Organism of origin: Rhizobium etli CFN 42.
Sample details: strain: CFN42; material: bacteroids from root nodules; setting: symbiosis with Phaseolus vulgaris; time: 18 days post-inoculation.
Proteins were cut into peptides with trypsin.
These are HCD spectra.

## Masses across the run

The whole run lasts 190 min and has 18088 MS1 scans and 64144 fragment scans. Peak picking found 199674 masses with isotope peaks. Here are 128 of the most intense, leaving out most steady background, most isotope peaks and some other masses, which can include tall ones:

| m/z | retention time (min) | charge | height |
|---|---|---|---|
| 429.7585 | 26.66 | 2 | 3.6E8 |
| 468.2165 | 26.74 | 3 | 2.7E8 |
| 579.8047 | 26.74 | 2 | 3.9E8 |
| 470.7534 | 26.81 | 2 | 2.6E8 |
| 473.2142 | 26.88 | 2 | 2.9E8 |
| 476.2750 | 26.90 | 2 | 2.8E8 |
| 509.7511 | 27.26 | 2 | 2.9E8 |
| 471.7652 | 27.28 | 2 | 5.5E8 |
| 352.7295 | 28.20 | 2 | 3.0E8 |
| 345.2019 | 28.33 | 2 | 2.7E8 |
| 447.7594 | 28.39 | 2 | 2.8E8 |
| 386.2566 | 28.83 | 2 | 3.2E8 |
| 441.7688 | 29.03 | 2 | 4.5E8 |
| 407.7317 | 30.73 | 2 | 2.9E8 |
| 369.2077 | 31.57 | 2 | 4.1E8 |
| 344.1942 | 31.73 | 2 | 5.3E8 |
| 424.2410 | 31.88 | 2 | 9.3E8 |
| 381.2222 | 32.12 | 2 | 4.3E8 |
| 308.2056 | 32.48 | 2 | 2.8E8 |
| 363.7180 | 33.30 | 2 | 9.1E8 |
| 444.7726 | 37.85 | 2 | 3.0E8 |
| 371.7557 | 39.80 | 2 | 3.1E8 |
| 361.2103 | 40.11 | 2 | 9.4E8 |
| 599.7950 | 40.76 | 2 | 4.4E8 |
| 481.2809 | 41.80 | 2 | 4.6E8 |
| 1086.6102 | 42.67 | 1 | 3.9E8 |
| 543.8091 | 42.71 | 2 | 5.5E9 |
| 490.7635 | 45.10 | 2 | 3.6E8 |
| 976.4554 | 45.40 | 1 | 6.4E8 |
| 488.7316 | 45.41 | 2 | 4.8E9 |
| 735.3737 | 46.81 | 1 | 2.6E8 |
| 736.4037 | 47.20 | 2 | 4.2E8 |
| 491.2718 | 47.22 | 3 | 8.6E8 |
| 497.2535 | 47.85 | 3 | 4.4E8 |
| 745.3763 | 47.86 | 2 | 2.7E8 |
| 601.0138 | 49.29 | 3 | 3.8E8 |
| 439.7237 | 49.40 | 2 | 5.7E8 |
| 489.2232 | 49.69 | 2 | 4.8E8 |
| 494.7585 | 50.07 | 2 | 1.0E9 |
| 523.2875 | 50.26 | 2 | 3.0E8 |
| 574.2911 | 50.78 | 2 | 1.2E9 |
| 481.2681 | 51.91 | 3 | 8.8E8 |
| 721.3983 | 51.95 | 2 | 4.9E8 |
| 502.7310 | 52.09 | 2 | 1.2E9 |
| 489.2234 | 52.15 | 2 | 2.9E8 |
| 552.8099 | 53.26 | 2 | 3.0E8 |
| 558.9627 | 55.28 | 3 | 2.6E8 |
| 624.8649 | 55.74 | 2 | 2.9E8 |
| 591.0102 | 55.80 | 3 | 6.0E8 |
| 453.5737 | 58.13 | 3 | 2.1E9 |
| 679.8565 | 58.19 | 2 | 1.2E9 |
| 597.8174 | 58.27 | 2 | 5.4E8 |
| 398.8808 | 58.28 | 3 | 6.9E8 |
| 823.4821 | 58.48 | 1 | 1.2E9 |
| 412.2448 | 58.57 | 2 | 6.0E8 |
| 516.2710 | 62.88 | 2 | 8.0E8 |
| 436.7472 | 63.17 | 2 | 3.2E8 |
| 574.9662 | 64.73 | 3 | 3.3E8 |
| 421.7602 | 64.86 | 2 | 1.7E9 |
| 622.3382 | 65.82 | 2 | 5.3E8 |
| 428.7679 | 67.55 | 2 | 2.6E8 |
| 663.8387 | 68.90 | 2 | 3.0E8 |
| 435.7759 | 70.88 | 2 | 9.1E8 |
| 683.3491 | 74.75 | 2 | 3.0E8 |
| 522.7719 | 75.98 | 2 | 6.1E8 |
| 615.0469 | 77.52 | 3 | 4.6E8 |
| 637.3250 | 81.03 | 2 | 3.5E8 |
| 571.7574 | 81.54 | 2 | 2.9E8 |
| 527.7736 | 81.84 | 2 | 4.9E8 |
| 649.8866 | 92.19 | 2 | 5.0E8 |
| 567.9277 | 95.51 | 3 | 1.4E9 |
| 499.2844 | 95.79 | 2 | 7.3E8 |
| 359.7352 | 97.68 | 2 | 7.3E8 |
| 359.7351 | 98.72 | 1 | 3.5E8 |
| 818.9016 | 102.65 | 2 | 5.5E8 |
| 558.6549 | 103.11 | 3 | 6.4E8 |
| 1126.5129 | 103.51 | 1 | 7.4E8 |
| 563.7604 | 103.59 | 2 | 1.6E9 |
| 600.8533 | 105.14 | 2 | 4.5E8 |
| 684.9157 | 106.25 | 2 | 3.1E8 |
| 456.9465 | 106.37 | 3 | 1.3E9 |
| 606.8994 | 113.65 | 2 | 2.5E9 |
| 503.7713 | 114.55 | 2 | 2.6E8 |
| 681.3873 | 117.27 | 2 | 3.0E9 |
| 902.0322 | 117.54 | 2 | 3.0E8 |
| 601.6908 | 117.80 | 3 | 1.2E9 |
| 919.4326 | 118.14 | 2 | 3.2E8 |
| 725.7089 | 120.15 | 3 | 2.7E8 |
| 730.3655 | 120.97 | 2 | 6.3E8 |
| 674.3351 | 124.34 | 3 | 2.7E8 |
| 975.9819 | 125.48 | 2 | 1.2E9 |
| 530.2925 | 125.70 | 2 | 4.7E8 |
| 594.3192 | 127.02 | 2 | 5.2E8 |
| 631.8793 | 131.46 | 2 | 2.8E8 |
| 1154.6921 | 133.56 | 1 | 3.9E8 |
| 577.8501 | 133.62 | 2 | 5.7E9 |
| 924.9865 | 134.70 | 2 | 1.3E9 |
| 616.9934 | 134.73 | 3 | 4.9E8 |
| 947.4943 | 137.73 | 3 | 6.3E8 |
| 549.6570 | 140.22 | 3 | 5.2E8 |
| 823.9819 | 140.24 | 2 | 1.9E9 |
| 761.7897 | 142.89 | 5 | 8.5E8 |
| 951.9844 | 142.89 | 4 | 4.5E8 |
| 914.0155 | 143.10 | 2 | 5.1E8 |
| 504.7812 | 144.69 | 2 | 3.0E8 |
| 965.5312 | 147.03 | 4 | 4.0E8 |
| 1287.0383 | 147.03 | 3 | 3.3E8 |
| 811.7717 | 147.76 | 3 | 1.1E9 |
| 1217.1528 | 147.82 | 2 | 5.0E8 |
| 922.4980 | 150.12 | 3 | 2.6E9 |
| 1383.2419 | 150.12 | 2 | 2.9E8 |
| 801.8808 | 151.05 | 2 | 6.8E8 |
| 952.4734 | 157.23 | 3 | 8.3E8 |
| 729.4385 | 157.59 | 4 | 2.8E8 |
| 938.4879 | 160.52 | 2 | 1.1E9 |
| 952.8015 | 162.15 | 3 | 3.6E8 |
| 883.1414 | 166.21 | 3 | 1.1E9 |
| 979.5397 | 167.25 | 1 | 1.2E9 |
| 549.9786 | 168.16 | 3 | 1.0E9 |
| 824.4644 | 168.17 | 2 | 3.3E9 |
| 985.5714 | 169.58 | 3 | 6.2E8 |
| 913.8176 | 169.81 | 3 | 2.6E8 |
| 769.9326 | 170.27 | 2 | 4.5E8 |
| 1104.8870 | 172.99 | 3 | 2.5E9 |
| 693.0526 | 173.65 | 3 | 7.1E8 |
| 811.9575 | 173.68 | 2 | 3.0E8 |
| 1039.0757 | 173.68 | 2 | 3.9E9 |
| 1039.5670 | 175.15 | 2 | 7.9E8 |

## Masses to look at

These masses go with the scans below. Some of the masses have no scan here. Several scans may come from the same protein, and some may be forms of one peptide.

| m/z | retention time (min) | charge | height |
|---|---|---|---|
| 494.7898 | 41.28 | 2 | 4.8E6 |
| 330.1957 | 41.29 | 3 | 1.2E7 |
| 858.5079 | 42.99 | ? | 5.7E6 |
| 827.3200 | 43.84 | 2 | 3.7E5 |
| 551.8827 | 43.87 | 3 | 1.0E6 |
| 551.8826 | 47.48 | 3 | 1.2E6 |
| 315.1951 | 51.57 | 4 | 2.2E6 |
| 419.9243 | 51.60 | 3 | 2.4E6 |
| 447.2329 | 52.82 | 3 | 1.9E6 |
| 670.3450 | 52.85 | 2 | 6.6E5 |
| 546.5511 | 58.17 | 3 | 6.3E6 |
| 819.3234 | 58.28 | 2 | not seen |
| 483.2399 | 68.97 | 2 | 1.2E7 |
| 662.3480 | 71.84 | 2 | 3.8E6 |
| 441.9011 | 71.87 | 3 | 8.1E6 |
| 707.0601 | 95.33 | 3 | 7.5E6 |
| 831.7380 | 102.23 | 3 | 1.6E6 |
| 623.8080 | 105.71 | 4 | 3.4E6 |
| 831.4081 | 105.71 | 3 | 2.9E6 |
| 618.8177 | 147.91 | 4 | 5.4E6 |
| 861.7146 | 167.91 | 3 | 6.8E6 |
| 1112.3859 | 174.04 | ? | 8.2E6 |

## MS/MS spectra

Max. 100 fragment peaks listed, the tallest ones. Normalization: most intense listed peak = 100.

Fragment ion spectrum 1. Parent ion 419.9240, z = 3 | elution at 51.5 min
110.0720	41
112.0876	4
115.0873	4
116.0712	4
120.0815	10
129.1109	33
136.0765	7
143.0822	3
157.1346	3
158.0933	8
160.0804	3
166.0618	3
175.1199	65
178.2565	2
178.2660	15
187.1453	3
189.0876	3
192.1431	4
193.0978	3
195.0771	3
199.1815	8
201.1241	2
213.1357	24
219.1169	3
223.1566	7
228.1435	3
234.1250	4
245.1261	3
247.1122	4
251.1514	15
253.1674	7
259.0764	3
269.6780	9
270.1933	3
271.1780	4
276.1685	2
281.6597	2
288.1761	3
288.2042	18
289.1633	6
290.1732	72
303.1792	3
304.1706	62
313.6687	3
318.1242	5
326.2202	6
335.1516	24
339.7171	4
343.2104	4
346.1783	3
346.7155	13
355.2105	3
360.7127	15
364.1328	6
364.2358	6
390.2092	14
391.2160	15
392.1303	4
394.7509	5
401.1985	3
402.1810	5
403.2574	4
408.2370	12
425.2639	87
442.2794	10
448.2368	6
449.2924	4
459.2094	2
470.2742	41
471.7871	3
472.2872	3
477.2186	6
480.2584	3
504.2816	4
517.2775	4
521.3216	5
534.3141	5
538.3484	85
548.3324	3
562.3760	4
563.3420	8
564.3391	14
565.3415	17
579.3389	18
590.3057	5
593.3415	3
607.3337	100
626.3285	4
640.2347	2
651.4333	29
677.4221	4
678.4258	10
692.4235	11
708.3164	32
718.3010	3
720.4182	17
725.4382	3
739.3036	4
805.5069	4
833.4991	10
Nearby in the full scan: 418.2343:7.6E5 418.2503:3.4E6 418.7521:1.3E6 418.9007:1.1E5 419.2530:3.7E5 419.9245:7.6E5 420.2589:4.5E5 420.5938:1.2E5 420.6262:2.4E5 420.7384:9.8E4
Suggested sequence: LRAEHLIHLR - possible; alternatively LRAEHLLHLR - possible
Source protein: Phosphonate metabolism protein (phnM1, Q2KDV6)
Ion assignments for the leading candidate:
  175.1199 y1
  288.2042 y2
  425.2639 y3
  213.1357 y3++
  538.3484 y4
  269.6780 y4++
  651.4333 y5
  326.2202 y5++
  394.7509 y6++
  270.1933 b2
  470.2742 b4
  607.3337 b5
  304.1706 b5++
  720.4182 b6
  360.7127 b6++
  833.4991 b7
  158.0933 y1-NH3
  271.1780 y2-NH3
  408.2370 y3-NH3
  521.3216 y4-NH3
  253.1674 b2-NH3
  590.3057 b5-NH3
  442.2794 a4
  579.3389 a5
  692.4235 a6
  805.5069 a7
  223.1566 internal HL-CO
  251.1514 internal HL
  364.2358 internal HLI
  110.0720 immonium H
  112.0876 immonium R-NH3

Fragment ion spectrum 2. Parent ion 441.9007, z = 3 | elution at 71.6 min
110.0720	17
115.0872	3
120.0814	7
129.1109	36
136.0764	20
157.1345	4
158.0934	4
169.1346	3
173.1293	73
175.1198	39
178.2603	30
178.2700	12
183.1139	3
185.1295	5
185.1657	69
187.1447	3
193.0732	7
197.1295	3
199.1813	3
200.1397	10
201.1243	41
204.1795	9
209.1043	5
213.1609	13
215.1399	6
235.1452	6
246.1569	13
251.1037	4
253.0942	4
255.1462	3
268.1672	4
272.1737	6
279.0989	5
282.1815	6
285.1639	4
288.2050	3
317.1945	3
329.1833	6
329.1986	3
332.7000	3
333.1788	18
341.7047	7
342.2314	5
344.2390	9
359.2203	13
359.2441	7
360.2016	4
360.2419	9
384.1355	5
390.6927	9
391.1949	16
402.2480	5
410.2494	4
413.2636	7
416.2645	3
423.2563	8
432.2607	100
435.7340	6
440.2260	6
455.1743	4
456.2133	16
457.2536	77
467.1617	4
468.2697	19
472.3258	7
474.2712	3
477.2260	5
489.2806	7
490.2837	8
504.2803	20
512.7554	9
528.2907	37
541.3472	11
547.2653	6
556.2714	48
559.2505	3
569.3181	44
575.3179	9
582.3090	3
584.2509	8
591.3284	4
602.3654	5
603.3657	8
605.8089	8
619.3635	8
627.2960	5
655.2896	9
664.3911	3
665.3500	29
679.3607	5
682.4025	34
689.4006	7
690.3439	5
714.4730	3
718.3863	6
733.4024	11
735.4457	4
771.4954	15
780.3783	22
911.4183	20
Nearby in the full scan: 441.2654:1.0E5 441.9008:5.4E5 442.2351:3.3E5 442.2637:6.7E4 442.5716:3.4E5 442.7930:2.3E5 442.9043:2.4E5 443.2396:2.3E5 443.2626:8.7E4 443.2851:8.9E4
Suggested sequence: LVSLMDHAPGQR - confident
Source protein: Phosphonate metabolism protein (phnM1, Q2KDV6)
Ion assignments:
  175.1198 y1
  360.2016 y3
  457.2536 y4
  528.2907 y5
  665.3500 y6
  333.1788 y6++
  780.3783 y7
  390.6927 y7++
  911.4183 y8
  456.2133 y8++
  512.7554 y9++
  556.2714 y10++
  605.8089 y11++
  213.1609 b2
  158.0934 y1-NH3
  440.2260 y4-NH3
  547.2653 y10-H2O++
  282.1815 b3-H2O
  185.1657 a2
  384.1355 internal MDH
  455.1743 internal MDHA
  110.0720 immonium H

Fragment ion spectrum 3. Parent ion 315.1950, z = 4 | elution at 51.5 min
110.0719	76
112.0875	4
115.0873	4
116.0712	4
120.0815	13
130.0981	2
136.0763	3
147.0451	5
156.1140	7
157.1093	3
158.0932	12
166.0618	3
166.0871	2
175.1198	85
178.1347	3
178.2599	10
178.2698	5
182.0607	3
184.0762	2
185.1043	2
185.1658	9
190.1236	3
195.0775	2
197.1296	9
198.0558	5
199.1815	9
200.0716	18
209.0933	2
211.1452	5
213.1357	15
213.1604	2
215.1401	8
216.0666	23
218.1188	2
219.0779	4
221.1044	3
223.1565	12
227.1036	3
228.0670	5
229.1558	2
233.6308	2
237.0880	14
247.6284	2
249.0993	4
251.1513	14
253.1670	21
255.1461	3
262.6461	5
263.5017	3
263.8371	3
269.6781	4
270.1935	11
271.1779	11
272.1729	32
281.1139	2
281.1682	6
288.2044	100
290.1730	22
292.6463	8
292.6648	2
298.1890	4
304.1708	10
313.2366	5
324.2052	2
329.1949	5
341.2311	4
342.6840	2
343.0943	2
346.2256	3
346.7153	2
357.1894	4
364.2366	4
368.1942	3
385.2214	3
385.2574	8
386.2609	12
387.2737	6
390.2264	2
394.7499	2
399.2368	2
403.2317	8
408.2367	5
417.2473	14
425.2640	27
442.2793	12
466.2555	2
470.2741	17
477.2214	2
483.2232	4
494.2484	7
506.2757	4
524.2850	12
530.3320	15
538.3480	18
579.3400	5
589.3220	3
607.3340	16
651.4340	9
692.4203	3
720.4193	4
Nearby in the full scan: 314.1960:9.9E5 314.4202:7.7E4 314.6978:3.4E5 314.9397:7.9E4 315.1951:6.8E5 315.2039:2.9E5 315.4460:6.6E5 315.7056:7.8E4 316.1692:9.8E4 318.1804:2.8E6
Suggested sequence: LRAEHLIHLR - possible; alternatively LRAEHLLHLR - possible
Source protein: Phosphonate metabolism protein (phnM1, Q2KDV6)
Ion assignments for the leading candidate:
  175.1198 y1
  288.2044 y2
  425.2640 y3
  213.1357 y3++
  538.3480 y4
  269.6781 y4++
  651.4340 y5
  394.7499 y6++
  263.5017 y6+++
  270.1935 b2
  341.2311 b3
  470.2741 b4
  607.3340 b5
  304.1708 b5++
  720.4193 b6
  157.1093 y1-H2O
  158.0932 y1-NH3
  271.1779 y2-NH3
  408.2367 y3-NH3
  253.1670 b2-NH3
  324.2052 b3-NH3
  589.3220 b5-H2O
  313.2366 a3
  442.2793 a4
  579.3400 a5
  692.4203 a6
  223.1565 internal HL-CO
  251.1513 internal HL
  357.1894 internal RAE
  364.2366 internal HLI
  494.2484 internal RAEH
  110.0719 immonium H
  112.0875 immonium R-NH3
  263.8371 y6+++ isotope

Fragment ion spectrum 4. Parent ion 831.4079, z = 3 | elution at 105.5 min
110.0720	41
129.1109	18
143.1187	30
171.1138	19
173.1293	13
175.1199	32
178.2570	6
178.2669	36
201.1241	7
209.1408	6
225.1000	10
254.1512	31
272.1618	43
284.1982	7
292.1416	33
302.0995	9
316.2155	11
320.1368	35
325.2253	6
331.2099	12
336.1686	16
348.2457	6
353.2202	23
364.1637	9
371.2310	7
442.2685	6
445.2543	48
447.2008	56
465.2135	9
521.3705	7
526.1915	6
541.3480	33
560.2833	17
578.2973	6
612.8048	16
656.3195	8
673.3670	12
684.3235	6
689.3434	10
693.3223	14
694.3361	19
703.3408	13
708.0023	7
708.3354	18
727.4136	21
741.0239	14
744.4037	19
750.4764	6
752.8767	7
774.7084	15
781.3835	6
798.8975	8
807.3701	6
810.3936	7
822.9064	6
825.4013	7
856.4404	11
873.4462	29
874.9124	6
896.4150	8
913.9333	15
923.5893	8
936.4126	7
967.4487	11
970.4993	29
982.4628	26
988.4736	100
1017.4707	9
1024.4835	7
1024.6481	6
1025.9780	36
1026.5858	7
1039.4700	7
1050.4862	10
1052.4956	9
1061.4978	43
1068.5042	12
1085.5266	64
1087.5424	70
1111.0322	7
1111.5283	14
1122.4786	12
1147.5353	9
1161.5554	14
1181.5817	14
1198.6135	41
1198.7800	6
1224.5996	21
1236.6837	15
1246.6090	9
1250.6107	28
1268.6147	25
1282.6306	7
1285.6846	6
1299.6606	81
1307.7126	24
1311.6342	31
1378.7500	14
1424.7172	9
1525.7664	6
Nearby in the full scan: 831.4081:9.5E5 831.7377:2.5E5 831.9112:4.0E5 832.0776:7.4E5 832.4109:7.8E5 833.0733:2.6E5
Suggested sequence: GITVASHDDATLSHVDEAIDNGVR - confident
Source protein: Phosphonate metabolism protein (phnM1, Q2KDV6)
Ion assignments:
  175.1199 y1
  331.2099 y3
  445.2543 y4
  560.2833 y5
  673.3670 y6
  744.4037 y7
  873.4462 y8
  988.4736 y9
  1087.5424 y10
  1224.5996 y11
  612.8048 y11++
  1311.6342 y12
  656.3195 y12++
  1424.7172 y13
  1525.7664 y14
  913.9333 y17++
  982.4628 y18++
  1025.9780 y19++
  1061.4978 y20++
  1111.0322 y21++
  741.0239 y21+++
  1161.5554 y22++
  774.7084 y22+++
  171.1138 b2
  272.1618 b3
  371.2310 b4
  442.2685 b5
  781.3835 b8
  896.4150 b9
  967.4487 b10
  1068.5042 b11
  1181.5817 b12
  1268.6147 b13
  703.3408 b14++
  752.8767 b15++
  810.3936 b16++
  874.9124 b17++
  1024.4835 b20++
  1017.4707 y19-NH3++
  1052.4956 y20-H2O++
  254.1512 b3-H2O
  353.2202 b4-H2O
  1050.4862 b11-H2O
  1250.6107 b13-H2O
  694.3361 b14-H2O++
  143.1187 a2
  825.4013 precursor-H2O+++
  1246.6090 precursor++
  173.1293 internal TV-CO
  201.1241 internal TV
  225.1000 internal SH
  302.0995 internal DDA
  110.0720 immonium H
  1111.5283 y21++ isotope

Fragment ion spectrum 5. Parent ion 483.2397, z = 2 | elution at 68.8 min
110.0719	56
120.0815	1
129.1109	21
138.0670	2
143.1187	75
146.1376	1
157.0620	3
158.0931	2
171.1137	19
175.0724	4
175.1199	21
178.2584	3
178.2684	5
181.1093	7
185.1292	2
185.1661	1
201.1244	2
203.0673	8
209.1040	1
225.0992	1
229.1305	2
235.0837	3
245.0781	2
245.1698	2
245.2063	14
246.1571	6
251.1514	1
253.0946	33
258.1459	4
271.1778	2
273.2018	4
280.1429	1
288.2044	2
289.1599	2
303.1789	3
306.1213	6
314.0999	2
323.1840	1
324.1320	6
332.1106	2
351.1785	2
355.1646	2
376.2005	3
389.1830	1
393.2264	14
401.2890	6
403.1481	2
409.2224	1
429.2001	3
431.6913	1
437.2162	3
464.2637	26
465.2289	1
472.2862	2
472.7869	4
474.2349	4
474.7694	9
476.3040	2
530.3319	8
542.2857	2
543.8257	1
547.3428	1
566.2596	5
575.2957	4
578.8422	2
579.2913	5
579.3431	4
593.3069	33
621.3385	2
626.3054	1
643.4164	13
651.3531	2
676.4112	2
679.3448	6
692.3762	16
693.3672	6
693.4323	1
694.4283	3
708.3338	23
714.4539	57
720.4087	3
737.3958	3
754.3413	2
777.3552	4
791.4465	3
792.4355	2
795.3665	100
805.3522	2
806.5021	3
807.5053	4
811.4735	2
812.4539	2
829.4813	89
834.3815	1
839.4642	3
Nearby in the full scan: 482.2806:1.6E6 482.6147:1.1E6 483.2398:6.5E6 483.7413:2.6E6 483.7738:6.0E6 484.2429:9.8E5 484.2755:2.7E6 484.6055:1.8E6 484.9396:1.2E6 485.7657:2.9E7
Suggested sequence: GLSDEAFAR - confident
Source protein: Phosphonate metabolism protein (phnM1, Q2KDV6)
Ion assignments:
  175.1199 y1
  246.1571 y2
  393.2264 y3
  464.2637 y4
  593.3069 y5
  708.3338 y6
  795.3665 y7
  171.1137 b2
  258.1459 b3
  158.0931 y1-NH3
  229.1305 y2-NH3
  376.2005 y3-NH3
  575.2957 y5-H2O
  777.3552 y7-H2O
  389.1830 y7-H2O++
  355.1646 b4-H2O
  143.1187 a2
  474.2349 precursor-H2O++
  175.0724 internal SD-CO
  201.1244 internal LS
  203.0673 internal SD
  245.0781 internal DE
  314.0999 internal SDE-H2O
  332.1106 internal SDE
  403.1481 internal SDEA
  120.0815 immonium F

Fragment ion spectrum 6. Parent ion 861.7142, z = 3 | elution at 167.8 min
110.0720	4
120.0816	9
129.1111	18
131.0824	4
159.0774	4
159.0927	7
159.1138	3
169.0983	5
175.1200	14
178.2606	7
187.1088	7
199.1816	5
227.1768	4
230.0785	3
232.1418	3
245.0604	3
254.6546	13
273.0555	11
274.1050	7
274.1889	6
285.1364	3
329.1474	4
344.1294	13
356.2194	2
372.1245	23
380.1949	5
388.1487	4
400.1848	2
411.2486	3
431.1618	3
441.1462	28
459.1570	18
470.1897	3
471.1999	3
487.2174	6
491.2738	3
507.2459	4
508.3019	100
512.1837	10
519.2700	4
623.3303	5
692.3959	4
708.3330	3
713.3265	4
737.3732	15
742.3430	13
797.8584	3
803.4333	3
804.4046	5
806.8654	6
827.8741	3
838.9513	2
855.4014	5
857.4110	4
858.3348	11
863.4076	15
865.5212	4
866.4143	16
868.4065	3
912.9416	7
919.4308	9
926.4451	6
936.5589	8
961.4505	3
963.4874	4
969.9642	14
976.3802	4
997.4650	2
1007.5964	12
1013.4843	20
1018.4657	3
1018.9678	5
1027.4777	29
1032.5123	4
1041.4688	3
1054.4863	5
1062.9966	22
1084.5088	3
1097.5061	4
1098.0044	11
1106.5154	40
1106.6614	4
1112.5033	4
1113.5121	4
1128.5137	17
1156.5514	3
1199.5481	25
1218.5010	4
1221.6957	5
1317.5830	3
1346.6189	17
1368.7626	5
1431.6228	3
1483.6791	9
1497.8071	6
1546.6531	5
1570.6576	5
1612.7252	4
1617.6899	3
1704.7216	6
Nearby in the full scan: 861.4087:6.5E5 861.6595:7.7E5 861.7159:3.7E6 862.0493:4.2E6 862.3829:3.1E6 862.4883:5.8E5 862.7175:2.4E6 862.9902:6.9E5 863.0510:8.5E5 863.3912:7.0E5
Suggested sequence: C[Pyro-carbamidomethyl]EVSADNVLEHFADFENDPHVR - likely
Source protein: Phosphonate metabolism protein (phnM1, Q2KDV6), if the peptide is right
Ion assignments:
  175.1200 y1
  274.1889 y2
  411.2486 y3
  508.3019 y4
  254.6546 y4++
  623.3303 y5
  737.3732 y6
  866.4143 y7
  1013.4843 y8
  507.2459 y8++
  1128.5137 y9
  1199.5481 y10
  1346.6189 y11
  1483.6791 y12
  742.3430 y12++
  1612.7252 y13
  806.8654 y13++
  863.4076 y14++
  912.9416 y15++
  969.9642 y16++
  1027.4777 y17++
  1062.9966 y18++
  1106.5154 y19++
  273.0555 b2
  372.1245 b3
  459.1570 b4
  858.3348 b8
  1570.6576 b14
  491.2738 y4-NH3
  797.8584 y13-H2O++
  961.4505 y16-NH3++
  1018.4657 y17-H2O++
  1018.9678 y17-NH3++
  1054.4863 y18-NH3++
  1097.5061 y19-H2O++
  1098.0044 y19-NH3++
  441.1462 b4-H2O
  512.1837 b5-H2O
  245.0604 a2
  344.1294 a3
  431.1618 a4
  131.0824 internal SA-CO
  159.0774 internal SA
  159.1138 internal VS-CO
  169.0983 internal VS-H2O
  187.1088 internal VS
  230.0785 internal DN
  274.1050 internal SAD
  285.1364 internal HF
  329.1474 internal DNV
  380.1949 internal LEH
  388.1487 internal SADN
  400.1848 internal ADNV
  471.1999 internal HFAD
  110.0720 immonium H
  120.0816 immonium F

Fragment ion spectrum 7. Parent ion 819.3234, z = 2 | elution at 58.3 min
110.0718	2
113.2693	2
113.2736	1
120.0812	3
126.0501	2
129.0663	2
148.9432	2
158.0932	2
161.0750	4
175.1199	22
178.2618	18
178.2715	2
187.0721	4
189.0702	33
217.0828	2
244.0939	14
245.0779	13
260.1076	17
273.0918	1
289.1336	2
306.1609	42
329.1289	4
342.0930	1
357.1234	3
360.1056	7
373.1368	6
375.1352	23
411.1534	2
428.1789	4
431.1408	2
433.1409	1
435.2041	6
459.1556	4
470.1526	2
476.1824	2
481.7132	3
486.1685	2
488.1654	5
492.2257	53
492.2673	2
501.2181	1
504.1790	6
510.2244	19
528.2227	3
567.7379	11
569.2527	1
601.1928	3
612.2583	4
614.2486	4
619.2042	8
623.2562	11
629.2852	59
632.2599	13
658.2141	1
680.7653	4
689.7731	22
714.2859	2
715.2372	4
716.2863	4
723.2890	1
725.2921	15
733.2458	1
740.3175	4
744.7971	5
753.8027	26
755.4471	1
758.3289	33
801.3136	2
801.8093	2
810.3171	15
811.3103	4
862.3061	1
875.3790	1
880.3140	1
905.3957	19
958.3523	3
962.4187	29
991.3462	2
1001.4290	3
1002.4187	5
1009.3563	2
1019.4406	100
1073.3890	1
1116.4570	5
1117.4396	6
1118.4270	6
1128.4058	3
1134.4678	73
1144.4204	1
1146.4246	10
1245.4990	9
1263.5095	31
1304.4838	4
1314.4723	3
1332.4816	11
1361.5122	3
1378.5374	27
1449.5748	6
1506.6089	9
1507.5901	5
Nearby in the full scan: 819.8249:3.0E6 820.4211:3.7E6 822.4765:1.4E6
Suggested sequence: MGADEDGGFEHGEMR - confident
Source protein: Phosphonate metabolism protein (phnM1, Q2KDV6)
Ion assignments:
  175.1199 y1
  306.1609 y2
  435.2041 y3
  492.2257 y4
  629.2852 y5
  758.3289 y6
  905.3957 y7
  962.4187 y8
  481.7132 y8++
  1019.4406 y9
  510.2244 y9++
  1134.4678 y10
  567.7379 y10++
  1263.5095 y11
  632.2599 y11++
  1378.5374 y12
  689.7731 y12++
  1449.5748 y13
  725.2921 y13++
  1506.6089 y14
  753.8027 y14++
  189.0702 b2
  260.1076 b3
  375.1352 b4
  504.1790 b5
  619.2042 b6
  733.2458 b8
  880.3140 b9
  1009.3563 b10
  1146.4246 b11
  1332.4816 b13
  158.0932 y1-NH3
  289.1336 y2-NH3
  612.2583 y5-NH3
  740.3175 y6-H2O
  1001.4290 y9-H2O
  1002.4187 y9-NH3
  501.2181 y9-H2O++
  1116.4570 y10-H2O
  1117.4396 y10-NH3
  1245.4990 y11-H2O
  623.2562 y11-H2O++
  1361.5122 y12-NH3
  680.7653 y12-H2O++
  716.2863 y13-H2O++
  744.7971 y14-H2O++
  357.1234 b4-H2O
  486.1685 b5-H2O
  601.1928 b6-H2O
  658.2141 b7-H2O
  715.2372 b8-H2O
  862.3061 b9-H2O
  991.3462 b10-H2O
  1128.4058 b11-H2O
  1314.4723 b13-H2O
  161.0750 a2
  476.1824 a5
  1118.4270 a11
  1304.4838 a13
  810.3171 precursor-H2O++
  129.0663 internal GA
  187.0721 internal AD
  217.0828 internal DE-CO
  244.0939 internal GAD
  245.0779 internal DE
  342.0930 internal DED-H2O
  360.1056 internal DED
  373.1368 internal GADE
  431.1408 internal ADED
  110.0718 immonium H
  120.0812 immonium F

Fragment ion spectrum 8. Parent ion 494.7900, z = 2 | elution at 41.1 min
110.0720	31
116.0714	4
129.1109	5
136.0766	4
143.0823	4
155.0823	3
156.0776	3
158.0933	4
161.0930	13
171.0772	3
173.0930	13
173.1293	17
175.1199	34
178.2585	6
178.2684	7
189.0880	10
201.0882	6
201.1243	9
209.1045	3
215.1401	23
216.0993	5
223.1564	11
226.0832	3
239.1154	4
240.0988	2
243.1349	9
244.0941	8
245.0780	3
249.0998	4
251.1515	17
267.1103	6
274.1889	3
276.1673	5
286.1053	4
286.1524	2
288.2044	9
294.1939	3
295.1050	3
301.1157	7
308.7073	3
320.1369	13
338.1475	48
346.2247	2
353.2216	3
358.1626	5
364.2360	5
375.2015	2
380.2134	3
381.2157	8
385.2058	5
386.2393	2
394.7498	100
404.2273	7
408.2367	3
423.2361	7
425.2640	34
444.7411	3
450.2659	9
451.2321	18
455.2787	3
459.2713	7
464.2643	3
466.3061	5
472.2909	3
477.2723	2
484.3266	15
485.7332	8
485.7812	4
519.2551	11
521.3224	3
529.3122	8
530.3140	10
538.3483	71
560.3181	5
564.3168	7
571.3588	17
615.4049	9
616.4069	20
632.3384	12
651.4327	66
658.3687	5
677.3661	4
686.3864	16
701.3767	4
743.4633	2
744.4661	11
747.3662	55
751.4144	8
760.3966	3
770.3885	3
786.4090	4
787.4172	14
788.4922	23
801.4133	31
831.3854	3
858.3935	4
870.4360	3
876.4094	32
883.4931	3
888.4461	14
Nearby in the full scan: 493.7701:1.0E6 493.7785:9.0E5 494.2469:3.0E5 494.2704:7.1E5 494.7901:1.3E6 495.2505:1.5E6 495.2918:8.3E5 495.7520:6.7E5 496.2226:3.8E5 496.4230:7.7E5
Suggested sequence: AEHLIHLR - possible; alternatively AEHLLHLR - possible
Source protein: Phosphonate metabolism protein (phnM1, Q2KDV6)
Ion assignments for the leading candidate:
  175.1199 y1
  288.2044 y2
  425.2640 y3
  538.3483 y4
  651.4327 y5
  788.4922 y6
  394.7498 y6++
  459.2713 y7++
  201.0882 b2
  338.1475 b3
  451.2321 b4
  564.3168 b5
  701.3767 b6
  158.0933 y1-NH3
  408.2367 y3-NH3
  521.3224 y4-NH3
  386.2393 y6-NH3++
  450.2659 y7-H2O++
  320.1369 b3-H2O
  173.0930 a2
  423.2361 a4
  485.7812 precursor-H2O++
  223.1564 internal HL-CO
  239.1154 internal EH-CO
  249.0998 internal EH-H2O
  251.1515 internal HL
  267.1103 internal EH
  364.2360 internal HLI
  110.0720 immonium H
Another precursor seems to contribute: IEDIDQTR, 2+, precursor 495.25. Ions: b2 243.1349, y2 276.1673, b3 358.1626, y3 404.2273, y4 519.2551, y5 632.3384, y6 747.3662, y7 876.4094

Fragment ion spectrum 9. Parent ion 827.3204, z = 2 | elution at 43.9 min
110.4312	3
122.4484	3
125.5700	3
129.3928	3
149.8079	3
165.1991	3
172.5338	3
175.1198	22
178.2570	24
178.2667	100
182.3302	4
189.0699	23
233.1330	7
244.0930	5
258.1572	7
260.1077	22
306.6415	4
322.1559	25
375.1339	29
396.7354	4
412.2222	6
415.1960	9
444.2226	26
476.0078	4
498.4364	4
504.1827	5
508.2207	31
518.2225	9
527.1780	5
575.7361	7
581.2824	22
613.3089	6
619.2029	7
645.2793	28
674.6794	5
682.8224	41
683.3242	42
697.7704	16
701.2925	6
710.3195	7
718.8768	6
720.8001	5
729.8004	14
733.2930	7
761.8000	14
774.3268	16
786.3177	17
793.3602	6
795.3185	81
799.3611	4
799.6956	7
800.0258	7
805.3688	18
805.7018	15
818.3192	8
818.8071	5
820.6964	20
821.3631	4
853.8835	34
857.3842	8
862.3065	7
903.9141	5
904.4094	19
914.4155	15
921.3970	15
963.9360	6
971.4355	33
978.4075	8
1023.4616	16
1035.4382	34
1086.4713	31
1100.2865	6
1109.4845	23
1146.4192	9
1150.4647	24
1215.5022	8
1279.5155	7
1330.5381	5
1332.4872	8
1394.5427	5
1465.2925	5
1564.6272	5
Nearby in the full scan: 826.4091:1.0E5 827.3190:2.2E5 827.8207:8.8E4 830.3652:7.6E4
Against scan 7, this peptide measures about 15.99 Da heavier. Shared peaks include scan 7's b2, b3, b4, b5, b6, b11, b13 and y1. Shifted by that mass: scan 7's y2 to 322.1559, y4 to 508.2207, y5 to 645.2793, y6 to 774.3268, y7 to 921.3970.
Suggested sequence: MGADEDGGFEHGEM[Oxidation]R - confident
Source protein: Phosphonate metabolism protein (phnM1, Q2KDV6)
Ion assignments:
  175.1198 y1
  322.1559 y2
  508.2207 y4
  645.2793 y5
  774.3268 y6
  921.3970 y7
  978.4075 y8
  1035.4382 y9
  518.2225 y9++
  1150.4647 y10
  575.7361 y10++
  1279.5155 y11
  1394.5427 y12
  697.7704 y12++
  733.2930 y13++
  761.8000 y14++
  189.0699 b2
  260.1077 b3
  375.1339 b4
  504.1827 b5
  619.2029 b6
  1146.4192 b11
  1332.4872 b13
  258.1572 y2-CH4SO
  444.2226 y4-CH4SO
  581.2824 y5-CH4SO
  914.4155 y8-CH4SO
  971.4355 y9-CH4SO
  1086.4713 y10-CH4SO
  1215.5022 y11-CH4SO
  1330.5381 y12-CH4SO
  701.2925 y13-CH4SO++
  729.8004 y14-CH4SO++
  862.3065 b9-H2O
  795.3185 precursor-CH4SO++
  818.3192 precursor-H2O++
  818.8071 precursor-NH3++
  244.0930 internal GAD

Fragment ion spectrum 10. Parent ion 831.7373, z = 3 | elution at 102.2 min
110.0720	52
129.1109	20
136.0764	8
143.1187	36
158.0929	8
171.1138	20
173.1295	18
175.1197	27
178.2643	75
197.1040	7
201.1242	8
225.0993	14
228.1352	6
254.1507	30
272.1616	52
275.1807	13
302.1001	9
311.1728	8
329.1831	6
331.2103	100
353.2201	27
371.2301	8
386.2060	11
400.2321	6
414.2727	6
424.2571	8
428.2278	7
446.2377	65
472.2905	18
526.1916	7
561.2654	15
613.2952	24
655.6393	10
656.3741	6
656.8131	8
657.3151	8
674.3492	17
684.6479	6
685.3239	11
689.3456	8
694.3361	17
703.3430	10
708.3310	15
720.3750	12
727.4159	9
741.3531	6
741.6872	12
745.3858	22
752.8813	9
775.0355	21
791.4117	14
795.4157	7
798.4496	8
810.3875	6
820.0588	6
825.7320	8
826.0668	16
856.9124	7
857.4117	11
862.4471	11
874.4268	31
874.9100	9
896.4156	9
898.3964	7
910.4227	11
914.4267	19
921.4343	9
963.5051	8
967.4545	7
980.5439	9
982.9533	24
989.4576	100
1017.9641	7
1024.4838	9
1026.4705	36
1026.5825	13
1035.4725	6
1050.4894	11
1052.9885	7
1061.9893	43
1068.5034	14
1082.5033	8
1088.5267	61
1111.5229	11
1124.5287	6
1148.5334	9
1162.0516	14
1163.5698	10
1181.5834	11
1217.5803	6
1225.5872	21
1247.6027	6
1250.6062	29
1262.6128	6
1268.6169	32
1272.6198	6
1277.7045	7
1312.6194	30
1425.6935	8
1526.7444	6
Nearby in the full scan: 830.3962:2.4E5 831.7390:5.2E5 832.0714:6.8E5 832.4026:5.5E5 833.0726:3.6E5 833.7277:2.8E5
Against scan 4, the neutral mass is about 0.99 Da heavier. The peaks in common include that scan's b13, b14++, b15++, b16++, b17++, b20++, y1 and y3. Shifted by that mass: scan 4's y4 to 446.2377, y5 to 561.2654, y6 to 674.3492, y7 to 745.3858, y8 to 874.4268.
Suggested sequence: GITVASHDDATLSHVDEAIDN[Deamidated]GVR - confident
Source protein: Phosphonate metabolism protein (phnM1, Q2KDV6)
Ion assignments:
  175.1197 y1
  331.2103 y3
  446.2377 y4
  561.2654 y5
  674.3492 y6
  745.3858 y7
  874.4268 y8
  989.4576 y9
  1088.5267 y10
  1225.5872 y11
  613.2952 y11++
  1312.6194 y12
  656.8131 y12++
  1425.6935 y13
  1526.7444 y14
  856.9124 y16++
  914.4267 y17++
  982.9533 y18++
  1026.4705 y19++
  1061.9893 y20++
  1111.5229 y21++
  741.3531 y21+++
  1162.0516 y22++
  775.0355 y22+++
  171.1138 b2
  272.1616 b3
  371.2301 b4
  896.4156 b9
  967.4545 b10
  1068.5034 b11
  1181.5834 b12
  1268.6169 b13
  703.3430 b14++
  752.8813 b15++
  810.3875 b16++
  874.9100 b17++
  910.4227 b18++
  1024.4838 b20++
  158.0929 y1-NH3
  428.2278 y4-H2O
  857.4117 y8-NH3
  1017.9641 y19-NH3++
  1052.9885 y20-H2O++
  254.1507 b3-H2O
  353.2201 b4-H2O
  424.2571 b5-H2O
  1050.4894 b11-H2O
  1163.5698 b12-H2O
  1250.6062 b13-H2O
  694.3361 b14-H2O++
  143.1187 a2
  825.7320 precursor-H2O+++
  826.0668 precursor-NH3+++
  173.1295 internal TV-CO
  197.1040 internal SH-CO
  201.1242 internal TV
  225.0993 internal SH
  302.1001 internal DDA
  110.0720 immonium H
  657.3151 y12++ isotope
  741.6872 y21+++ isotope

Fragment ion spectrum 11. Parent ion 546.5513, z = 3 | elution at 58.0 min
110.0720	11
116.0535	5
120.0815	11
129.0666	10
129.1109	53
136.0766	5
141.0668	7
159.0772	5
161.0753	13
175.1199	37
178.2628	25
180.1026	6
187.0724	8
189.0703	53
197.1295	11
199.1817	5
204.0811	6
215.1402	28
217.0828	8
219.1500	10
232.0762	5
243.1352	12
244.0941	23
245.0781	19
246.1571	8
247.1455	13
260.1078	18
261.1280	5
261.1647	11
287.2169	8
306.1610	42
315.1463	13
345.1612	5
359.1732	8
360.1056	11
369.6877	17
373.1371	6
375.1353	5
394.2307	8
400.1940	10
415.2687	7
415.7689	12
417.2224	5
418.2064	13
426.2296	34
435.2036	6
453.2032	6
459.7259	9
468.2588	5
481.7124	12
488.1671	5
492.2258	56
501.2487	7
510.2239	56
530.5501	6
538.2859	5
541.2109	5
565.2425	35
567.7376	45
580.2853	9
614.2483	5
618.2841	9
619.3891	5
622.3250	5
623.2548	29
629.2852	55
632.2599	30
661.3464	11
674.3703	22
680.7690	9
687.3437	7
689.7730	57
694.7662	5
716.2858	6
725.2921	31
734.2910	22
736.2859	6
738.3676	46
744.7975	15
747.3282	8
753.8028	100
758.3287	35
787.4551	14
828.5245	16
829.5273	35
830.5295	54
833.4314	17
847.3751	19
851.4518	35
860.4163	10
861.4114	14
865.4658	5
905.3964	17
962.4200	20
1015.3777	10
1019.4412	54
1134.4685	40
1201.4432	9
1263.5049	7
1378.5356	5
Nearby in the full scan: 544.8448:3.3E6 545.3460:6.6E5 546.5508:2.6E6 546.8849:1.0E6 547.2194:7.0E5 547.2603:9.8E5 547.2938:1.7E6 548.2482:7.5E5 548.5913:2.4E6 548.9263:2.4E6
The same neutral mass as scan 7, at another charge and at about the same time. The peaks in common include that scan's y10, y10++, y11, y11++, y12, y12++, y13++ and y14++.
Suggested sequence: MGADEDGGFEHGEMR - confident
Source protein: Phosphonate metabolism protein (phnM1, Q2KDV6)
Ion assignments:
  175.1199 y1
  306.1610 y2
  435.2036 y3
  492.2258 y4
  629.2852 y5
  315.1463 y5++
  758.3287 y6
  905.3964 y7
  453.2032 y7++
  962.4200 y8
  481.7124 y8++
  1019.4412 y9
  510.2239 y9++
  1134.4685 y10
  567.7376 y10++
  1263.5049 y11
  632.2599 y11++
  1378.5356 y12
  689.7730 y12++
  725.2921 y13++
  753.8028 y14++
  189.0703 b2
  260.1078 b3
  375.1353 b4
  623.2548 y11-H2O++
  680.7690 y12-H2O++
  716.2858 y13-H2O++
  744.7975 y14-H2O++
  161.0753 a2
  129.0666 internal GA
  159.0772 internal AD-CO
  187.0724 internal AD
  217.0828 internal DE-CO
  244.0941 internal GAD
  245.0781 internal DE
  360.1056 internal DED
  373.1371 internal GADE
  110.0720 immonium H
  120.0815 immonium F

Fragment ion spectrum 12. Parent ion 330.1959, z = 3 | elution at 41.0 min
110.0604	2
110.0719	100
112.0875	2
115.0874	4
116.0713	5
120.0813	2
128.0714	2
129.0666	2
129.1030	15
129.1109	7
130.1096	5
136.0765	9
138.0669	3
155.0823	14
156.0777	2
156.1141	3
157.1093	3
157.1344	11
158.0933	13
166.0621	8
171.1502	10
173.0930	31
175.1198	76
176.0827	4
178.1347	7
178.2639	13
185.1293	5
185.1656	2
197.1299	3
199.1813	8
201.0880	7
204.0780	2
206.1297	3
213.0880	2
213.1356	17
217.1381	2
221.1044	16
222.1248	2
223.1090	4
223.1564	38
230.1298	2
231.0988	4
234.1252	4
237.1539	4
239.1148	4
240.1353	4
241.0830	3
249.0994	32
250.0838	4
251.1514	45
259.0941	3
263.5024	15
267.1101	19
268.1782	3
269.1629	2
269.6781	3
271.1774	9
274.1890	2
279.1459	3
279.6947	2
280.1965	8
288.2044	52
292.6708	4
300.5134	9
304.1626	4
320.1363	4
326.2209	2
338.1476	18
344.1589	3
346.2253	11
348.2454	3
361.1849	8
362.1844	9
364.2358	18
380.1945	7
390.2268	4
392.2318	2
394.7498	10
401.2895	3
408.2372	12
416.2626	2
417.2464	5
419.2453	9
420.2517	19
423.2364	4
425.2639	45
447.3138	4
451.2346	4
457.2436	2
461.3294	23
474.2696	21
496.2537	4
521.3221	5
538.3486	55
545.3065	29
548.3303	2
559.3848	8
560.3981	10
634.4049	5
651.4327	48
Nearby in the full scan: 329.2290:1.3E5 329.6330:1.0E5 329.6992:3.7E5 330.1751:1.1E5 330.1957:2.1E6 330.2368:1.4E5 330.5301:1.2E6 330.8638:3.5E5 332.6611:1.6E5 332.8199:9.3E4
Suggested sequence: AEHLIHLR - possible; alternatively AEHLLHLR - possible
Source protein: Phosphonate metabolism protein (phnM1, Q2KDV6)
Ion assignments for the leading candidate:
  175.1198 y1
  288.2044 y2
  425.2639 y3
  213.1356 y3++
  538.3486 y4
  269.6781 y4++
  651.4327 y5
  326.2209 y5++
  394.7498 y6++
  263.5024 y6+++
  201.0880 b2
  338.1476 b3
  451.2346 b4
  157.1093 y1-H2O
  158.0933 y1-NH3
  271.1774 y2-NH3
  408.2372 y3-NH3
  521.3221 y4-NH3
  634.4049 y5-NH3
  320.1363 b3-H2O
  173.0930 a2
  423.2364 a4
  223.1564 internal HL-CO
  239.1148 internal EH-CO
  249.0994 internal EH-H2O
  251.1514 internal HL
  267.1101 internal EH
  362.1844 internal EHL-H2O
  364.2358 internal HLI
  380.1945 internal EHL
  110.0719 immonium H
  112.0875 immonium R-NH3

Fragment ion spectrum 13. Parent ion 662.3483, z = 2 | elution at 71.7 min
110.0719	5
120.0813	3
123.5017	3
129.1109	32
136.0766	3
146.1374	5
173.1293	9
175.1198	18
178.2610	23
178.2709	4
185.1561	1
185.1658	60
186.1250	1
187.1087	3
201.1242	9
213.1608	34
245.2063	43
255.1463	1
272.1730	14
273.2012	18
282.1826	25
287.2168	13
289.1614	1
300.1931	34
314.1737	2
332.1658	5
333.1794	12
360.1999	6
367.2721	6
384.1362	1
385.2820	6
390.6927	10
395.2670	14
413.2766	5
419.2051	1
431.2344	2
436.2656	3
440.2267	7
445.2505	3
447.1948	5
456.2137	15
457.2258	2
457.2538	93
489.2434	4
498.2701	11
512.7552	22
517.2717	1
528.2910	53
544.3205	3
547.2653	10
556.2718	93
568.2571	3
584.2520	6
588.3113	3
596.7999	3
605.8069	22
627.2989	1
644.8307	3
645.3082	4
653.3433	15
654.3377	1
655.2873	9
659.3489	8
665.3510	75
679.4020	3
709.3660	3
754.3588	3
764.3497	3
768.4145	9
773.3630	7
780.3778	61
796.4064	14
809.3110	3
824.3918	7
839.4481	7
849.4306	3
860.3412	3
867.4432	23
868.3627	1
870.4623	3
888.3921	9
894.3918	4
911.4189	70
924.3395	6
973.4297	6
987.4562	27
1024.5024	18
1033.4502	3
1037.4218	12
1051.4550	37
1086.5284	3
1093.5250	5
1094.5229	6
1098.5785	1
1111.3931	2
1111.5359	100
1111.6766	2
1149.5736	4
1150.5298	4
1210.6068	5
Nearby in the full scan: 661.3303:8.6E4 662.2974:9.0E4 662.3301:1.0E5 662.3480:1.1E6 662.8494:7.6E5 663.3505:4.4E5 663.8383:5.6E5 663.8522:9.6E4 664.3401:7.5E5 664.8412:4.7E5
The same neutral mass as scan 2, at another charge and at about the same time. Recurring here: scan 2's y6++, y7, y7++, y8, y8++, y9++, y10++ and y11++.
Suggested sequence: LVSLMDHAPGQR - confident
Source protein: Phosphonate metabolism protein (phnM1, Q2KDV6)
Ion assignments:
  175.1198 y1
  360.1999 y3
  457.2538 y4
  528.2910 y5
  665.3510 y6
  333.1794 y6++
  780.3778 y7
  390.6927 y7++
  911.4189 y8
  456.2137 y8++
  1024.5024 y9
  512.7552 y9++
  1111.5359 y10
  556.2718 y10++
  1210.6068 y11
  605.8069 y11++
  213.1608 b2
  300.1931 b3
  413.2766 b4
  544.3205 b5
  659.3489 b6
  796.4064 b7
  867.4432 b8
  1149.5736 b11
  440.2267 y4-NH3
  894.3918 y8-NH3
  1093.5250 y10-H2O
  547.2653 y10-H2O++
  596.7999 y11-H2O++
  282.1826 b3-H2O
  395.2670 b4-H2O
  849.4306 b8-H2O
  185.1658 a2
  385.2820 a4
  768.4145 a7
  839.4481 a8
  653.3433 precursor-H2O++
  173.1293 internal SL-CO
  187.1087 internal VS
  201.1242 internal SL
  332.1658 internal SLM
  384.1362 internal MDH
  431.2344 internal VSLM
  447.1948 internal SLMD
  110.0719 immonium H
  1094.5229 y10-H2O isotope

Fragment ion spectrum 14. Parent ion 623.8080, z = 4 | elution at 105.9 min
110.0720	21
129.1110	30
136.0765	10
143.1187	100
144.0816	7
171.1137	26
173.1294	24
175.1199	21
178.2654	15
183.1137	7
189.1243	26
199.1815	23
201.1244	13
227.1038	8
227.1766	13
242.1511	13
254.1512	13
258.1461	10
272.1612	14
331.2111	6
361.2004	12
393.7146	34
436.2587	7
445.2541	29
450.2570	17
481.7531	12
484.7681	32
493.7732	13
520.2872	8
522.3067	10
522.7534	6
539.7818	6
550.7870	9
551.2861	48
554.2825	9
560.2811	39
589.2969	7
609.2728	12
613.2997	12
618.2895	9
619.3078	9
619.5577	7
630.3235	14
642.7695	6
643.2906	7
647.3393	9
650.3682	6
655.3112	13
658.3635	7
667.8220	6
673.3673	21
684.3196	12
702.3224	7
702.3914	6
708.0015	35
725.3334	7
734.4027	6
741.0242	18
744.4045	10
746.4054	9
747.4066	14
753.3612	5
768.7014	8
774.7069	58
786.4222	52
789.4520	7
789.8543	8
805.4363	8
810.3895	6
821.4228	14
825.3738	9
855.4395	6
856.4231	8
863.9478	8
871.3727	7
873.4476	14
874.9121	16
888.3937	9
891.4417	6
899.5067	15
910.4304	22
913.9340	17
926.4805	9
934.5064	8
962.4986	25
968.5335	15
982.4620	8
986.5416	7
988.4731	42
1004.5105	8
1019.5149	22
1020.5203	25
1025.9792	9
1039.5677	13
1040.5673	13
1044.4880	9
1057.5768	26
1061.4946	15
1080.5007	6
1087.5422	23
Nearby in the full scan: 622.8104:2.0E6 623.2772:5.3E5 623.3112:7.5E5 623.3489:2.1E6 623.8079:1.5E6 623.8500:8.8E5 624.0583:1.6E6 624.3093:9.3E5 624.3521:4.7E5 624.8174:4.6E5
Same neutral mass as scan 4, in a different charge state and at about the same time. Recurring here: that scan's y9, y10, y17++, y18++, y19++, y20++, y21+++ and y22+++.
Suggested sequence: GITVASHDDATLSHVDEAIDNGVR - confident
Source protein: Phosphonate metabolism protein (phnM1, Q2KDV6)
Ion assignments:
  175.1199 y1
  331.2111 y3
  445.2541 y4
  560.2811 y5
  673.3673 y6
  744.4045 y7
  873.4476 y8
  988.4731 y9
  1087.5422 y10
  856.4231 y16++
  913.9340 y17++
  982.4620 y18++
  655.3112 y18+++
  1025.9792 y19++
  684.3196 y19+++
  1061.4946 y20++
  708.0015 y20+++
  741.0242 y21+++
  774.7069 y22+++
  171.1137 b2
  272.1612 b3
  810.3895 b16++
  874.9121 b17++
  910.4304 b18++
  855.4395 y8-H2O
  254.1512 b3-H2O
  143.1187 a2
  619.3078 precursor-H2O++++
  619.5577 precursor-NH3++++
  173.1294 internal TV-CO
  183.1137 internal TV-H2O
  201.1244 internal TV
  258.1461 internal VAS
  110.0720 immonium H

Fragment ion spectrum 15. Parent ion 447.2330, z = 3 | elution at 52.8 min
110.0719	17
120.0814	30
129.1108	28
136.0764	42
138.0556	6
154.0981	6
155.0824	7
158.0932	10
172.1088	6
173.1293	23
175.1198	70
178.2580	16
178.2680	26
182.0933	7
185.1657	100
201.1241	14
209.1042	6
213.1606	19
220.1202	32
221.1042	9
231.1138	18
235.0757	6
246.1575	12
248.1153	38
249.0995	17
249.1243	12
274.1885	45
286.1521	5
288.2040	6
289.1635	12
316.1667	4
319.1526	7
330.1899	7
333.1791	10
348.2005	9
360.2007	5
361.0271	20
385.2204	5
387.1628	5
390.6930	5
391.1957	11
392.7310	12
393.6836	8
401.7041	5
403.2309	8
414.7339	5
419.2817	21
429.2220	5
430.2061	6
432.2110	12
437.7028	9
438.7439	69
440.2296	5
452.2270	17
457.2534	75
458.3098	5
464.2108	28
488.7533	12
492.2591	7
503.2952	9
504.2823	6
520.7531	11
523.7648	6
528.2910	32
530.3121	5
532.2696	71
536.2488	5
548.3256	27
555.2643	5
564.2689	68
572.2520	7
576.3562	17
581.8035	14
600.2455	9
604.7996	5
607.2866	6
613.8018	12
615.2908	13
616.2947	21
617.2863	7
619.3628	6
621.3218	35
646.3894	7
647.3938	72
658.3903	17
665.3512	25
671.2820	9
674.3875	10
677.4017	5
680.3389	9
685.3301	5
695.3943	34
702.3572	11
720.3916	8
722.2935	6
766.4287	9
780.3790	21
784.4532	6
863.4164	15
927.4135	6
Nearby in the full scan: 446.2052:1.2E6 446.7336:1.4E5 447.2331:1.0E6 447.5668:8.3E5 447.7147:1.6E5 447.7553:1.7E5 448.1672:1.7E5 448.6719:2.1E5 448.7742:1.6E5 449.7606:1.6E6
Relative to scan 13, this peptide measures about 16.00 Da heavier. Shared peaks include scan 13's y1, y3, y4, y5, y6, y6++, y7 and y7++. Moved by the same mass, divided by the ion's charge: scan 13's y8 to 927.4135, y8++ to 464.2108, y9++ to 520.7531, y10++ to 564.2689, y11++ to 613.8018.
Suggested sequence: LVSLM[Oxidation]DHAPGQR - confident
Source protein: Phosphonate metabolism protein (phnM1, Q2KDV6)
Ion assignments:
  175.1198 y1
  360.2007 y3
  457.2534 y4
  528.2910 y5
  665.3512 y6
  333.1791 y6++
  780.3790 y7
  390.6930 y7++
  927.4135 y8
  464.2108 y8++
  520.7531 y9++
  564.2689 y10++
  613.8018 y11++
  213.1606 b2
  158.0932 y1-NH3
  286.1521 y2-NH3
  440.2296 y4-NH3
  863.4164 y8-CH4SO
  432.2110 y8-CH4SO++
  488.7533 y9-CH4SO++
  532.2696 y10-CH4SO++
  555.2643 y10-H2O++
  581.8035 y11-CH4SO++
  604.7996 y11-H2O++
  185.1657 a2
  110.0719 immonium H

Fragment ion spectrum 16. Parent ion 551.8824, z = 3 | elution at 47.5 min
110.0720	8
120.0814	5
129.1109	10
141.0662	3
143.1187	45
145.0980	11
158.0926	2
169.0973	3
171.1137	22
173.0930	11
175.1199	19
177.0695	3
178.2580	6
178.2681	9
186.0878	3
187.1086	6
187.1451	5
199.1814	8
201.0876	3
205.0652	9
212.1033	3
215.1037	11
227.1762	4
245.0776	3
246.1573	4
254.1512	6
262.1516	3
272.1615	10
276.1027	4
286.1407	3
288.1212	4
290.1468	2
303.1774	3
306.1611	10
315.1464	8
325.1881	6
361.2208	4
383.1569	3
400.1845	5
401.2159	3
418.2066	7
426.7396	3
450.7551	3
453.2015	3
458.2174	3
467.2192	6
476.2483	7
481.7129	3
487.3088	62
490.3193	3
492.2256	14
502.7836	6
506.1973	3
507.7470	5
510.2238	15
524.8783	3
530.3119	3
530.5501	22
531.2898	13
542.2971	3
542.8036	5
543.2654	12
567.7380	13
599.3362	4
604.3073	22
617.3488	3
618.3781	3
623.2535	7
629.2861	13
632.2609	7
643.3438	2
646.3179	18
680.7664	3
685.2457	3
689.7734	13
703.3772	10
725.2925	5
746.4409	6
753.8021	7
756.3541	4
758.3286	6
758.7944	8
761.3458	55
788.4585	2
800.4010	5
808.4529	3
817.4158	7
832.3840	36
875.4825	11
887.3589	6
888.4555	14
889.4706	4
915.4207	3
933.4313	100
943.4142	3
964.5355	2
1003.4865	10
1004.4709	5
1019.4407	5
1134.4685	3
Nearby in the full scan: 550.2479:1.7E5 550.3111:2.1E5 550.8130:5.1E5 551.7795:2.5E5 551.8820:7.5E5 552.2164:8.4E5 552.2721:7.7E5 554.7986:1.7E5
Relative to scan 7, this peptide measures about 15.99 Da heavier. Recurring here: scan 7's y9, y9++, y10, y10++, y11++, y12++, y13++ and y14++. Moved by the same mass: scan 7's b2 to 205.0652, b3 to 276.1027.
Suggested sequence: M[Oxidation]GADEDGGFEHGEMR - confident
Source protein: Phosphonate metabolism protein (phnM1, Q2KDV6)
Ion assignments:
  175.1199 y1
  306.1611 y2
  492.2256 y4
  629.2861 y5
  315.1464 y5++
  758.3286 y6
  453.2015 y7++
  481.7129 y8++
  1019.4407 y9
  510.2238 y9++
  1134.4685 y10
  567.7380 y10++
  632.2609 y11++
  689.7734 y12++
  725.2925 y13++
  753.8021 y14++
  205.0652 b2
  276.1027 b3
  158.0926 y1-NH3
  623.2535 y11-H2O++
  680.7664 y12-H2O++
  141.0662 b2-CH4SO
  212.1033 b3-CH4SO
  685.2457 b8-CH4SO
  177.0695 a2
  530.5501 precursor-CH4SO+++
  110.0720 immonium H
  120.0814 immonium F
Another precursor seems to contribute: VDANVQDVSR, 2+, precursor 551.78. Ions: b2 215.1037, y2 262.1516, b3 286.1407, y3 361.2208, b4 400.1845, y4 476.2483, y5 604.3073, y6 703.3772, y7 817.4158, y8 888.4555, y9 1003.4865

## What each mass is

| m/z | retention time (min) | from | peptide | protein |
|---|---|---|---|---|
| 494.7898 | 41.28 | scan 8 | AEHLIHLR (I or L uncertain) | phnM1 |
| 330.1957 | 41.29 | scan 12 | AEHLIHLR (I or L uncertain) | phnM1 |
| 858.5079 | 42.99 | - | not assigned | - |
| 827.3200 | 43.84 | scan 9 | MGADEDGGFEHGEM[Oxidation]R | phnM1 |
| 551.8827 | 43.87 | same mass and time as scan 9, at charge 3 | MGADEDGGFEHGEM[Oxidation]R | phnM1 |
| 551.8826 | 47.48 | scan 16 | M[Oxidation]GADEDGGFEHGEMR | phnM1 |
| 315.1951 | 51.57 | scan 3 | LRAEHLIHLR (I or L uncertain) | phnM1 |
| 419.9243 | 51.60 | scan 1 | LRAEHLIHLR (I or L uncertain) | phnM1 |
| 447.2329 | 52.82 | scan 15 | LVSLM[Oxidation]DHAPGQR | phnM1 |
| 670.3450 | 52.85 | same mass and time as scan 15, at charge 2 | LVSLM[Oxidation]DHAPGQR | phnM1 |
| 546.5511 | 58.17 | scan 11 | MGADEDGGFEHGEMR | phnM1 |
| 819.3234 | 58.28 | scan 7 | MGADEDGGFEHGEMR | phnM1 |
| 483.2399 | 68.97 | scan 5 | GLSDEAFAR | phnM1 |
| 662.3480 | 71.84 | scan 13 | LVSLMDHAPGQR | phnM1 |
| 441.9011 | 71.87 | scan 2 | LVSLMDHAPGQR | phnM1 |
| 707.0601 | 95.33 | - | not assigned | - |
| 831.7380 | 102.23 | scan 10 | GITVASHDDATLSHVDEAIDN[Deamidated]GVR | phnM1 |
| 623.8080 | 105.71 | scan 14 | GITVASHDDATLSHVDEAIDNGVR | phnM1 |
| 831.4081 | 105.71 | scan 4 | GITVASHDDATLSHVDEAIDNGVR | phnM1 |
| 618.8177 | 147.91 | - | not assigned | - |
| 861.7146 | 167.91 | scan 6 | C[Pyro-carbamidomethyl]EVSADNVLEHFADFENDPHVR (uncertain) | phnM1, if the peptide is right |
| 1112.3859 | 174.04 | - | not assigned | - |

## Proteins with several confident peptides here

- Scans 1, 2, 3, 4, 5, 7, 8, 9, 10, 11, 12, 13, 14, 15 and 16: 6 peptides of Phosphonate metabolism protein (phnM1, Q2KDV6). These scans cover residues 100-114, 129-138, 161-172, 189-197 and 225-248 of its 379 residues. Scan 6 may belong here too.